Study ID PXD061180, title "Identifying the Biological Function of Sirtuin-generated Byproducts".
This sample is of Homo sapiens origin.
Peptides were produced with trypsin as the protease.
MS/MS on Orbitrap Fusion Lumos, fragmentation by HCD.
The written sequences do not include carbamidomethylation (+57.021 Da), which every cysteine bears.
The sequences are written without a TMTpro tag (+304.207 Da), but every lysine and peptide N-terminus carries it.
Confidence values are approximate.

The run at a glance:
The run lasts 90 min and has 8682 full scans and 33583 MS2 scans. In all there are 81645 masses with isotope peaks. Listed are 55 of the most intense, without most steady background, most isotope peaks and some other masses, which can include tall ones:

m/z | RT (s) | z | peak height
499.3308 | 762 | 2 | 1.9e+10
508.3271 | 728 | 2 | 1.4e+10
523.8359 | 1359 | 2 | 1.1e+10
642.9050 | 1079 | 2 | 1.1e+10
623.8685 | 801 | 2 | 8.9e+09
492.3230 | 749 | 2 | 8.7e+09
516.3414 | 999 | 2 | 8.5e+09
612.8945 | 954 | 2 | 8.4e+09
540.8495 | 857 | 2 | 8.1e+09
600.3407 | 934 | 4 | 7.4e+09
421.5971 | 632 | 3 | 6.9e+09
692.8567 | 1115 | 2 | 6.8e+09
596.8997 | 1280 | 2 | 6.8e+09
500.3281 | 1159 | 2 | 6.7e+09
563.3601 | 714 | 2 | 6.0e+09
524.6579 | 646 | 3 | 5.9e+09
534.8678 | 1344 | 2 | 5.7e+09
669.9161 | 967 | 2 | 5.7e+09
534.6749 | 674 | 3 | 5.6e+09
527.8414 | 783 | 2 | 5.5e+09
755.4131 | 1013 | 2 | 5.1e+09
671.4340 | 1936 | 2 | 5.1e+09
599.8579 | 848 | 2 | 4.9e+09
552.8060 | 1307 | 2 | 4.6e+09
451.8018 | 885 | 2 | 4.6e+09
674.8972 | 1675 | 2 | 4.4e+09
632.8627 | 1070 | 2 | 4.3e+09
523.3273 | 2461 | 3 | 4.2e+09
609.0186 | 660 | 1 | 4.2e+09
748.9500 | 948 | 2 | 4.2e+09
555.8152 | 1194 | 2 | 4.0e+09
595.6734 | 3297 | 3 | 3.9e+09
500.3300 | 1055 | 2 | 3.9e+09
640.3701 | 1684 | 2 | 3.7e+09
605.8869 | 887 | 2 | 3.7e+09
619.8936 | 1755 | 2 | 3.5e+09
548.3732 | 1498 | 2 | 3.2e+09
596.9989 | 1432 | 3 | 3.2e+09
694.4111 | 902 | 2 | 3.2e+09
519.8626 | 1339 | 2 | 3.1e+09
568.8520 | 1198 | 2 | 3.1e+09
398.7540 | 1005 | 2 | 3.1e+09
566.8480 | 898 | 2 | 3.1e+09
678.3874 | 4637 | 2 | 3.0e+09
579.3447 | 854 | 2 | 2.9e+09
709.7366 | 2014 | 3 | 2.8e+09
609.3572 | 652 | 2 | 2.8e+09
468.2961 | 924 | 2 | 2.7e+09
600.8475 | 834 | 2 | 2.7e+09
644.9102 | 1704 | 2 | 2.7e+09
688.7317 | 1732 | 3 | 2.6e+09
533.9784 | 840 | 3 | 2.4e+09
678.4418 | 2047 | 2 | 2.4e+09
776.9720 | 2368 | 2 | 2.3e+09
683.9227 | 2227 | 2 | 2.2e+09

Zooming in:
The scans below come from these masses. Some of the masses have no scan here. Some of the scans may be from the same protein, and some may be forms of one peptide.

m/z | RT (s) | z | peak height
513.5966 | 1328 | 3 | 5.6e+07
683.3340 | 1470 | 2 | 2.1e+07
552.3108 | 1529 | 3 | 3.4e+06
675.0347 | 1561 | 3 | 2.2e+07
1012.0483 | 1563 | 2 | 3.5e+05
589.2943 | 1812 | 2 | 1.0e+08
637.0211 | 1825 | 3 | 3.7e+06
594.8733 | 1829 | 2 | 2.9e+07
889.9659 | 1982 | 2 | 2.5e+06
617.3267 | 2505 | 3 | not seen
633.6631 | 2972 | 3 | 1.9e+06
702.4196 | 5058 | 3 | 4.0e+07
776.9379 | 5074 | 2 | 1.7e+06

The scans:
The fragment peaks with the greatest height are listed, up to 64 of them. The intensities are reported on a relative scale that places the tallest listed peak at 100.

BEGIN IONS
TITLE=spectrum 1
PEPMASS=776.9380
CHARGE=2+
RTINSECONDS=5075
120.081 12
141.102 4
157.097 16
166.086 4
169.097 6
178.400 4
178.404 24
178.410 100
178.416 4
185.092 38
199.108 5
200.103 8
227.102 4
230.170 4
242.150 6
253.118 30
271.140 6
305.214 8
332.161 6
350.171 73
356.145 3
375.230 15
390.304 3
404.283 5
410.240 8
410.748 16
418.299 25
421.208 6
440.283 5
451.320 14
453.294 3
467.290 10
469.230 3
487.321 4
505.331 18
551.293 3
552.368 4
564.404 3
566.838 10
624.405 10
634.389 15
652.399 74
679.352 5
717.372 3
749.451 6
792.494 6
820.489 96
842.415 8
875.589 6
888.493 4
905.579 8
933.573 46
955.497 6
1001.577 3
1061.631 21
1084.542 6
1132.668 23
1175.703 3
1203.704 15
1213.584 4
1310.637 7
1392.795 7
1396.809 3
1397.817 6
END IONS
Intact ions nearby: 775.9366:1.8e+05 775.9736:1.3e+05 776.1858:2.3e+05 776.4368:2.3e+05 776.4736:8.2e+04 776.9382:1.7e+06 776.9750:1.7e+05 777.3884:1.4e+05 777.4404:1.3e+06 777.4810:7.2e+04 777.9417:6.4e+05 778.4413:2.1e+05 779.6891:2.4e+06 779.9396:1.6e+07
Candidate sequences:
* ISFPAIQAAPSF (99%)
From: Tryptophan--tRNA ligase, cytoplasmic (WARS1, P23381)
Peaks accounted for:
  120.081 immonium F
  141.102 internal-PA-CO
  157.097 internal-PS-CO
  166.086 y1
  169.097 internal-PA
  185.092 internal-PS
  200.103 internal-QA
  242.150 internal-IQ
  253.118 y2
  271.140 internal-QAA
  305.214 cleaved tag
  332.161 y3-H2O
  350.171 y3
  390.304 a1
  410.240 internal-PAIQ
  418.299 b1
  421.208 y4
  487.321 b2-H2O
  505.331 b2
  624.405 a3
  634.389 b3-H2O
  652.399 b3
  749.451 b4
  792.494 a5
  820.489 b5
  905.579 a6
  933.573 b6
  1061.631 b7
  1132.668 b8
  1175.703 a9
  1203.704 b9

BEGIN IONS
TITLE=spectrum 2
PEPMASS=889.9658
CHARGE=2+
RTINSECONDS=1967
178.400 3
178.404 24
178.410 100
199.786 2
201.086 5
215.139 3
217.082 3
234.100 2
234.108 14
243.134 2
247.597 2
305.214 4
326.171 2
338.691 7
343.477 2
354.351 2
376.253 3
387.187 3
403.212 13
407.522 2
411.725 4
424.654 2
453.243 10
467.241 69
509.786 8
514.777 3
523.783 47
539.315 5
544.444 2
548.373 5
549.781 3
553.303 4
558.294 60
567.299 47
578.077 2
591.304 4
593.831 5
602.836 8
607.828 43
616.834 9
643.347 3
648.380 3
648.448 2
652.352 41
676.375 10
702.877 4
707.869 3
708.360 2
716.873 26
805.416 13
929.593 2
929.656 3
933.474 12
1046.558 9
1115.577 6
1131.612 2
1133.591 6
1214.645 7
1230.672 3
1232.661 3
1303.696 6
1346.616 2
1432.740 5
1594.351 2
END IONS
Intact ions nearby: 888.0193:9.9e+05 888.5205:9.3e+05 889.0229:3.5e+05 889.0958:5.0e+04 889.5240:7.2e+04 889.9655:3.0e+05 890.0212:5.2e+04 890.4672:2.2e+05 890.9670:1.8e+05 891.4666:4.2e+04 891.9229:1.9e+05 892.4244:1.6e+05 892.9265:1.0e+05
Candidate sequences:
* AYHEQLSVAEITN (99%)
From: Tubulin alpha-1A chain (TUBA1A, Q71U36) (or a close relative)
Peaks accounted for:
  201.086 internal-AE
  215.139 internal-IT
  217.082 y2-NH3
  234.108 y2
  243.134 internal-EI
  305.214 cleaved tag
  376.253 b1
  387.187 internal-SVAE
  514.777 b6-H2O++
  523.783 b6++
  539.315 b2
  558.294 b7-H2O++
  567.299 b7++
  607.828 b8-H2O++
  616.834 b8++
  643.347 b9-H2O++
  648.380 a3
  652.352 b9++
  676.375 b3
  707.869 b10-H2O++
  708.360 b10-NH3++
  716.873 b10++
  805.416 b4
  933.474 b5
  1046.558 b6
  1115.577 b7-H2O
  1133.591 b7
  1214.645 b8-H2O
  1232.661 b8
  1303.696 b9
  1432.740 b10

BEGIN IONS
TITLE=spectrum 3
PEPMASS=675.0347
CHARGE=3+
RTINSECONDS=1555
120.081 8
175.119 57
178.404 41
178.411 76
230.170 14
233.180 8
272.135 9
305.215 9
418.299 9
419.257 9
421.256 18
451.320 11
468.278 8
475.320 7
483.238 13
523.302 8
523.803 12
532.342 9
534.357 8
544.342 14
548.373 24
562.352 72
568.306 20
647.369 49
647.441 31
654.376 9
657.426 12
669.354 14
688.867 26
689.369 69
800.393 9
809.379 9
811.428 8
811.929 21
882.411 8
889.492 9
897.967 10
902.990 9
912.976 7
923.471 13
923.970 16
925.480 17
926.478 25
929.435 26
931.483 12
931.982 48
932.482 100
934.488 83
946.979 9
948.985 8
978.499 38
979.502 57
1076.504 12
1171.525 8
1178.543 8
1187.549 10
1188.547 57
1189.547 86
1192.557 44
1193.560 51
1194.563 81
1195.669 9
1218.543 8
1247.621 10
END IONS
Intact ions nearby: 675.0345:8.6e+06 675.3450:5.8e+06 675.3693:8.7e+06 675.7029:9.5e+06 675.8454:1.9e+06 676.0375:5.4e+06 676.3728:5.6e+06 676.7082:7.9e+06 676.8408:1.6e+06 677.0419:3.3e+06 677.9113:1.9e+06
Candidate sequences:
* NLDIERPTYTNLNR (90%)
From: Tubulin alpha-1A chain (TUBA1A, Q71U36) (or a close relative)
Peaks accounted for:
  175.119 y1
  272.135 y2-NH3
  305.215 cleaved tag
  419.257 b1
  523.302 b6++
  532.342 b2
  647.369 b3
  669.354 precursor-NH3+++
  688.867 y11++
  811.428 b11++
  889.492 b5
  978.499 y8

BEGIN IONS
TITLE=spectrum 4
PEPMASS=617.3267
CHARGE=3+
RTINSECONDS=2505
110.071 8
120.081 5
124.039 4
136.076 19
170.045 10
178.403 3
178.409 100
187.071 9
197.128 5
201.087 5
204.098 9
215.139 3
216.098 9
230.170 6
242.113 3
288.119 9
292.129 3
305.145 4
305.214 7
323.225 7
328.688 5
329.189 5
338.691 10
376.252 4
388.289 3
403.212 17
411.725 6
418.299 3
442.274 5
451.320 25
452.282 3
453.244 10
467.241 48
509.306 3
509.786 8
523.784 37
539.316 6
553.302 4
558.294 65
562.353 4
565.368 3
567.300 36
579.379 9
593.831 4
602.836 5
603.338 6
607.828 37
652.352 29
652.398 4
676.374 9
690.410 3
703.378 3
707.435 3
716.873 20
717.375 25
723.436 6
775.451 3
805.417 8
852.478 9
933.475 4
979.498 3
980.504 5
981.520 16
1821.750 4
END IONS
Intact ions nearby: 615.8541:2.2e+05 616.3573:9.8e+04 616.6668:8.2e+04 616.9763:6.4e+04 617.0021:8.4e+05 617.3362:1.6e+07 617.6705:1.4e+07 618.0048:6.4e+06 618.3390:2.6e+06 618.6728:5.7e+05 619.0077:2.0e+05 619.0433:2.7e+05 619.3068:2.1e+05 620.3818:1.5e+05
Compared with scan 2, the neutral mass is about 71.04 Da heavier. Shared peaks include that scan's b2, b3, b4, b5, b6++, b7++, b9++ and b10++. Shifted by that mass: that scan's y2 to 305.145 (y3 here).
Candidate sequences:
* AYHEQLSVAEITNA (99%)
From: Tubulin alpha-1A chain (TUBA1A, Q71U36) (or a close relative)
Peaks accounted for:
  110.071 immonium H
  136.076 immonium Y
  187.071 y2-NH3
  197.128 internal-IT-H2O
  201.087 internal-AE
  204.098 y2
  215.139 internal-IT
  216.098 internal-TN
  288.119 y3-NH3
  305.145 y3
  305.214 cleaved tag
  338.691 b3++
  376.252 b1
  403.212 b4++
  467.241 b5++
  523.784 b6++
  539.316 b2
  558.294 b7-H2O++
  567.300 b7++
  607.828 b8-H2O++
  652.352 b9++
  676.374 b3
  716.873 b10++
  717.375 y7
  805.417 b4
  933.475 b5

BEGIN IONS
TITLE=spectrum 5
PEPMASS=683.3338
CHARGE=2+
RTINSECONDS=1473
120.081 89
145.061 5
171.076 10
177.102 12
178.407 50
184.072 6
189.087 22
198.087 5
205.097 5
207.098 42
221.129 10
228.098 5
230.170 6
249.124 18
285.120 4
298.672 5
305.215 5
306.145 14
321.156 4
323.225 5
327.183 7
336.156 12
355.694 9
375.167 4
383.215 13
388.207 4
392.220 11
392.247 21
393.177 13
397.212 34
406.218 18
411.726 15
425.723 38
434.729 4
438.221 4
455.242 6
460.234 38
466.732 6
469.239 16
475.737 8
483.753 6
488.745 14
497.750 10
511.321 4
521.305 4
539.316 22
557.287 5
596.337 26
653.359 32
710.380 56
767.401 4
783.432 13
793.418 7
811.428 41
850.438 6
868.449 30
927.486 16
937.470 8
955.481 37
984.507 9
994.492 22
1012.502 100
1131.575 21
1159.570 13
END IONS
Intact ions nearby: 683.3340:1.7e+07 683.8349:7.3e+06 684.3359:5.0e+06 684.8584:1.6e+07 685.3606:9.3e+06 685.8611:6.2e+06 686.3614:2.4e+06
Candidate sequences:
* SFGGGTGSGFTS (99%)
From: Tubulin alpha-1A chain (TUBA1A, Q71U36) (or a close relative)
Peaks accounted for:
  120.081 immonium F
  145.061 internal-GS
  177.102 internal-FG-CO
  189.087 y2-H2O
  205.097 internal-FG
  207.098 y2
  221.129 internal-FT-CO
  249.124 internal-FT
  305.215 cleaved tag
  306.145 internal-GFT
  336.156 y3-H2O
  392.247 b1
  393.177 y4-H2O
  511.321 a2
  521.305 b2-H2O
  539.316 b2
  596.337 b3
  653.359 b4
  710.380 b5
  783.432 a6
  793.418 b6-H2O
  811.428 b6
  850.438 b7-H2O
  868.449 b7
  927.486 a8
  937.470 b8-H2O
  955.481 b8
  984.507 a9
  994.492 b9-H2O
  1012.502 b9
  1131.575 a10
  1159.570 b10

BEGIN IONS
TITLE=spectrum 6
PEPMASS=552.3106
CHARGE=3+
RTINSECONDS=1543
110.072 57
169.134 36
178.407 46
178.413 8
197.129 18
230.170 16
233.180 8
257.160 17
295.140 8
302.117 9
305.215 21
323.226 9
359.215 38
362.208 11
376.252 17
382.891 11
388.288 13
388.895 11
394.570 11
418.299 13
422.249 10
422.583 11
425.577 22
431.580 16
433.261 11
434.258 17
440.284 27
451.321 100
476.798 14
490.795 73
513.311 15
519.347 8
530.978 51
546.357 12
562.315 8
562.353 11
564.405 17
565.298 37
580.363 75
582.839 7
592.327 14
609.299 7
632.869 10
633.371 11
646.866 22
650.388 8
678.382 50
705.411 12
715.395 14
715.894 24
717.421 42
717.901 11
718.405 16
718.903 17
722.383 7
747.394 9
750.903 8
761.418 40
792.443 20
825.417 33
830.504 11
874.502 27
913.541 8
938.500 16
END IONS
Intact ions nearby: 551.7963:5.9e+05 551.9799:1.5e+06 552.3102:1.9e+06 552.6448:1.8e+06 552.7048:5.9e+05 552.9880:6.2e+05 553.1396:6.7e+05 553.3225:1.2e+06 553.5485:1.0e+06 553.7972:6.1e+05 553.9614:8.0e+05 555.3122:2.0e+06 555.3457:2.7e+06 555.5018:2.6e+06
Candidate sequences:
* EMLM(+15.99)LHEK (99%)
From: Biogenesis of lysosome-related organelles complex 1 subunit 6 (BLOC1S6, Q9UL45)
Peaks accounted for:
  110.072 immonium H
  305.215 cleaved tag
  359.215 y3++
  434.258 b1
  451.321 y1
  530.978 precursor-CH4SO+++
  562.353 y2-H2O
  565.298 b2
  580.363 y2
  650.388 a3
  678.382 b3
  717.421 y3
  761.418 b4-CH4SO
  825.417 b4
  830.504 y4
  874.502 b5-CH4SO
  913.541 y5-CH4SO
  938.500 b5

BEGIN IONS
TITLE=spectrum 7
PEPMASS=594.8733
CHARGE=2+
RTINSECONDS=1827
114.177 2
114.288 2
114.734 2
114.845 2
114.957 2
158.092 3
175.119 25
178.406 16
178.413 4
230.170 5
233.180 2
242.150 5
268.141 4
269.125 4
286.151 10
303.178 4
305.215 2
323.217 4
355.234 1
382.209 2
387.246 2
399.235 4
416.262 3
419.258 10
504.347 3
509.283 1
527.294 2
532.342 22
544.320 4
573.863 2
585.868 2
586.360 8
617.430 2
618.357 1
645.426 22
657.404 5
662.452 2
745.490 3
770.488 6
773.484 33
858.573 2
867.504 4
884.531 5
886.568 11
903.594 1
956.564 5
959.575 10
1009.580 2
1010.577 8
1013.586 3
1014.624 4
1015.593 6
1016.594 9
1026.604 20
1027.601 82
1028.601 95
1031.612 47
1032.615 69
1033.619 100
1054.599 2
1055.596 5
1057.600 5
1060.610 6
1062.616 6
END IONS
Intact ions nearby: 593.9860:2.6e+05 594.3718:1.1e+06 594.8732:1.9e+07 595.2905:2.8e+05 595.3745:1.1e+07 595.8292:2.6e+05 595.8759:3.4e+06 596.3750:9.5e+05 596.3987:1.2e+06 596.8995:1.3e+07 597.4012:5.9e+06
Candidate sequences:
* NLLQIQR (80%)
* LNLQLQR (15%)
Different peptides fit this precursor.
From: RNA transcription, translation and transport factor protein (RTRAF, Q9Y224) (or a close relative), if the peptide is right
Peaks accounted for under the best match:
  158.092 y1-NH3
  175.119 y1
  286.151 y2-NH3
  303.178 y2
  305.215 cleaved tag
  355.234 internal-LLQ
  399.235 y3-NH3
  416.262 y3
  419.258 b1
  504.347 a2
  527.294 y4-NH3
  532.342 b2
  544.320 y4
  585.868 precursor-H2O++
  586.360 precursor-NH3++
  617.430 a3
  645.426 b3
  657.404 y5
  745.490 a4
  770.488 y6
  773.484 b4
  858.573 a5
  886.568 b5
  1014.624 b6

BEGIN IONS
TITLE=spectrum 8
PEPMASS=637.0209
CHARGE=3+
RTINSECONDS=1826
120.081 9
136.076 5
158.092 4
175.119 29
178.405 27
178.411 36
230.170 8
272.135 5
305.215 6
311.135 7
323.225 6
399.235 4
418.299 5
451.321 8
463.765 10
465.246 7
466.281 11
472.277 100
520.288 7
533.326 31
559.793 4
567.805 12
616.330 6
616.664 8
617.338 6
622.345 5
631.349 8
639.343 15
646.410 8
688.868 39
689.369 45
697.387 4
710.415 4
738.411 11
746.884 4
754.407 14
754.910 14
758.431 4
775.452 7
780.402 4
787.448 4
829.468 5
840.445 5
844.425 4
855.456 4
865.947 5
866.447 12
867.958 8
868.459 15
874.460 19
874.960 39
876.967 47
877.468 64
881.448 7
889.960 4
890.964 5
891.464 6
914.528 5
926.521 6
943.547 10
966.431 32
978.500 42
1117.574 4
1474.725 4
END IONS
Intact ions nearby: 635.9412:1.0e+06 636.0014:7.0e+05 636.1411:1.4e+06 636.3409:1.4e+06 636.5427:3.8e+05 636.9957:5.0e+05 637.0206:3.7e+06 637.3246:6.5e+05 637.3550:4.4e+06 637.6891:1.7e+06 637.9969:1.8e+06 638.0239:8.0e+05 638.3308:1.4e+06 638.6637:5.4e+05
Against scan 3, the neutral mass is about 114.04 Da lighter. Shared peaks include that scan's y1, y8 and y11++. Moved by the same mass, divided by the ion's charge: that scan's b2 to 418.299 (b1 here), b3 to 533.326 (b2 here), b5 to 775.452 (b4 here), b6++ to 466.281 (b5++ here), b11++ to 754.407 (b10++ here).
Candidate sequences:
* LDIERPTYTNLNR (99%)
From: Tubulin alpha-1A chain (TUBA1A, Q71U36) (or a close relative)
Peaks accounted for:
  136.076 immonium Y
  158.092 y1-NH3
  175.119 y1
  272.135 y2-NH3
  305.215 cleaved tag
  399.235 internal-IER
  418.299 b1
  466.281 b5++
  533.326 b2
  567.805 y9++
  617.338 y5
  631.349 precursor-NH3+++
  646.410 b3
  688.868 y11++
  689.369 y11++ isotope
  697.387 b9++
  754.407 b10++
  754.910 b10++ isotope
  775.452 b4
  780.402 y6
  881.448 y7
  914.528 b5-NH3
  978.500 y8
  1117.574 y9-NH3
  1474.725 y12-NH3

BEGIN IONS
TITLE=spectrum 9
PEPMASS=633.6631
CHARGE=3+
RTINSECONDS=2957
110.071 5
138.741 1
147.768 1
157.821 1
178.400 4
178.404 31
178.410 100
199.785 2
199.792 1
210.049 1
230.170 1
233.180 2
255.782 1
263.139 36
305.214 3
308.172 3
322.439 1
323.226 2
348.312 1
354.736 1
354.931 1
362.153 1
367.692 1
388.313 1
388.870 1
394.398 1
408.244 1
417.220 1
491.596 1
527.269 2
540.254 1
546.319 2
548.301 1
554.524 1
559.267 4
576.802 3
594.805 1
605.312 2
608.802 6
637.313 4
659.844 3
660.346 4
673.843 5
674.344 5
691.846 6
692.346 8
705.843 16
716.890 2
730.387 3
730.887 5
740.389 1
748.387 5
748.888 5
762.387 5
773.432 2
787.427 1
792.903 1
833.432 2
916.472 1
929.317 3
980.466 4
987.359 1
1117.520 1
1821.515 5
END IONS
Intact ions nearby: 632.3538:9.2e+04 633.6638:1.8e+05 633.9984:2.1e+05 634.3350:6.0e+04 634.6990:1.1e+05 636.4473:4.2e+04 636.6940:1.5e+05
Candidate sequences:
* GPSSEAM(+15.99)HVGHLIPF (99%)
From: Tryptophan--tRNA ligase, cytoplasmic (WARS1, P23381)
Peaks accounted for:
  110.071 immonium H
  263.139 y2
  305.214 cleaved tag
  308.172 internal-GHL
  546.319 b3
  559.267 b8++
  608.802 b9++
  637.313 b10++
  705.843 b11++
  762.387 b5
  833.432 b6
  916.472 b7-CH4SO
  980.466 b7
  1117.520 b8

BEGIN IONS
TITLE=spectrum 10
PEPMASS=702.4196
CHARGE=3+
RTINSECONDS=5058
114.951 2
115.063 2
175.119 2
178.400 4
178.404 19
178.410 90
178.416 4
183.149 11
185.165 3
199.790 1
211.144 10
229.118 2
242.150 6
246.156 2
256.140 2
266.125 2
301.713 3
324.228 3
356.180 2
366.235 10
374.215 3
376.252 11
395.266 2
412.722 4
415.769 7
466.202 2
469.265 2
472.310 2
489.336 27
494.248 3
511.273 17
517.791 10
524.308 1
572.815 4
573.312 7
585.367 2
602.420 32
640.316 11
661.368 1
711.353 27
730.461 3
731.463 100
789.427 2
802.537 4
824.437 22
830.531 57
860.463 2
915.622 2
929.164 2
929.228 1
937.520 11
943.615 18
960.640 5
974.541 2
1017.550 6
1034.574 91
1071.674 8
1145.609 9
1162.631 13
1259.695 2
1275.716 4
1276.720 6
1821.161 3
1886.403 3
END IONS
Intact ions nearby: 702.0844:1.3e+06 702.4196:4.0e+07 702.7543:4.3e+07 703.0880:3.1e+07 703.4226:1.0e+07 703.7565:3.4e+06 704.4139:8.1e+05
Candidate sequences:
* ALIEVLQPLIAEHQAR (99%)
From: Tryptophan--tRNA ligase, cytoplasmic (WARS1, P23381)
Peaks accounted for:
  175.119 y1
  183.149 internal-PL-CO
  211.144 internal-PL
  229.118 internal-EV
  242.150 internal-LQ
  246.156 y2
  256.140 y4++
  266.125 internal-HQ
  324.228 internal-PLI
  356.180 y6++
  374.215 y3
  376.252 b1
  395.266 internal-PLIA
  412.722 y7++
  466.202 internal-AEHQ
  469.265 y8++
  489.336 b2
  494.248 y4-NH3
  511.273 y4
  517.791 y9++
  524.308 internal-PLIAE
  572.815 y10-H2O++
  573.312 y10-NH3++
  602.420 b3
  640.316 y5
  661.368 internal-PLIAEH
  711.353 y6
  731.463 b4
  802.537 a5
  824.437 y7
  830.531 b5
  915.622 a6
  937.520 y8
  943.615 b6
  1017.550 y9-NH3
  1034.574 y9
  1071.674 b7
  1145.609 y10-NH3
  1162.631 y10
  1275.716 y11
  1276.720 y11 isotope

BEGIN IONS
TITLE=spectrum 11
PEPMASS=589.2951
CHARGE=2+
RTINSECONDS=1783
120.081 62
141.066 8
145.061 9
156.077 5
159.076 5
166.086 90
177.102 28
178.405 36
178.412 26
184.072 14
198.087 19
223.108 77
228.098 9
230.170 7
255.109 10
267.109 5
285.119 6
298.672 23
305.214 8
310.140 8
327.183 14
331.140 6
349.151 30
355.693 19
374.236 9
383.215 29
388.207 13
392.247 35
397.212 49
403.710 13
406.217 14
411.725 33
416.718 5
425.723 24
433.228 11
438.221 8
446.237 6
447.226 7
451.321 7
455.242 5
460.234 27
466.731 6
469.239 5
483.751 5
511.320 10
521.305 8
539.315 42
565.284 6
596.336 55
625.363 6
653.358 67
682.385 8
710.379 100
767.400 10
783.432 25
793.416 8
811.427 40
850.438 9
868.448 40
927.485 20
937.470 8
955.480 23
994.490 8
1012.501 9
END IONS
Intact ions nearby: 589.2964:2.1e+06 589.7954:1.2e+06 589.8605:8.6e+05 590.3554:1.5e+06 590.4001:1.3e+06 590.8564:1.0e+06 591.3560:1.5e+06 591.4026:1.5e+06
Against scan 5, the neutral mass is about 188.08 Da lighter. Recurring here: scan 5's b2, b3, b4, b5, b6, b7, b8 and b9.
Candidate sequences:
* SFGGGTGSGF (99%)
From: Tubulin alpha-1A chain (TUBA1A, Q71U36) (or a close relative)
Peaks accounted for:
  120.081 immonium F
  141.066 internal-GT-H2O
  145.061 internal-GS
  159.076 internal-GT
  166.086 y1
  223.108 y2
  305.214 cleaved tag
  310.140 y3
  349.151 y4-H2O
  392.247 b1
  511.320 a2
  521.305 b2-H2O
  539.315 b2
  596.336 b3
  625.363 a4
  653.358 b4
  682.385 a5
  710.379 b5
  783.432 a6
  793.416 b6-H2O
  811.427 b6
  850.438 b7-H2O
  868.448 b7
  927.485 a8
  937.470 b8-H2O
  955.480 b8
  994.490 b9-H2O
  1012.501 b9

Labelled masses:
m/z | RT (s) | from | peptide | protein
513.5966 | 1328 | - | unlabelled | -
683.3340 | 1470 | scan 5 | SFGGGTGSGFTS | TUBA1A (or a close relative)
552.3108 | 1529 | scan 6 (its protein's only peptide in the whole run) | EMLM(+15.99)LHEK | BLOC1S6 (rests on one peptide)
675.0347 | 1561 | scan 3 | NLDIERPTYTNLNR | TUBA1A (or a close relative)
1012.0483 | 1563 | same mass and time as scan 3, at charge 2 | NLDIERPTYTNLNR | TUBA1A (or a close relative)
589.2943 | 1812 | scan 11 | SFGGGTGSGF | TUBA1A (or a close relative)
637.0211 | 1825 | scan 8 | LDIERPTYTNLNR | TUBA1A (or a close relative)
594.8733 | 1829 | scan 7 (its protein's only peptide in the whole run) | NLLQIQR (uncertain) | RTRAF (or a close relative), if the peptide is right (rests on one peptide)
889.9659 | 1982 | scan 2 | AYHEQLSVAEITN | TUBA1A (or a close relative)
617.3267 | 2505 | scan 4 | AYHEQLSVAEITNA | TUBA1A (or a close relative)
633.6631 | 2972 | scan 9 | GPSSEAM(+15.99)HVGHLIPF | WARS1
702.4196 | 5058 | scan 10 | ALIEVLQPLIAEHQAR | WARS1
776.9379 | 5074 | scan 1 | ISFPAIQAAPSF | WARS1

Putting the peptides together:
- Scans 1, 9 and 10: 3 peptides of Tryptophan--tRNA ligase, cytoplasmic (WARS1, P23381). These scans cover residues 163-177, 278-289 and 433-448 of its 471 residues.
- Scans 2, 3, 4, 5, 8 and 11: 6 peptides of Tubulin alpha-1A chain (TUBA1A, Q71U36). These scans cover residues 140-151, 216-229 and 281-294 of its 451 residues. Each could also come from a close relative.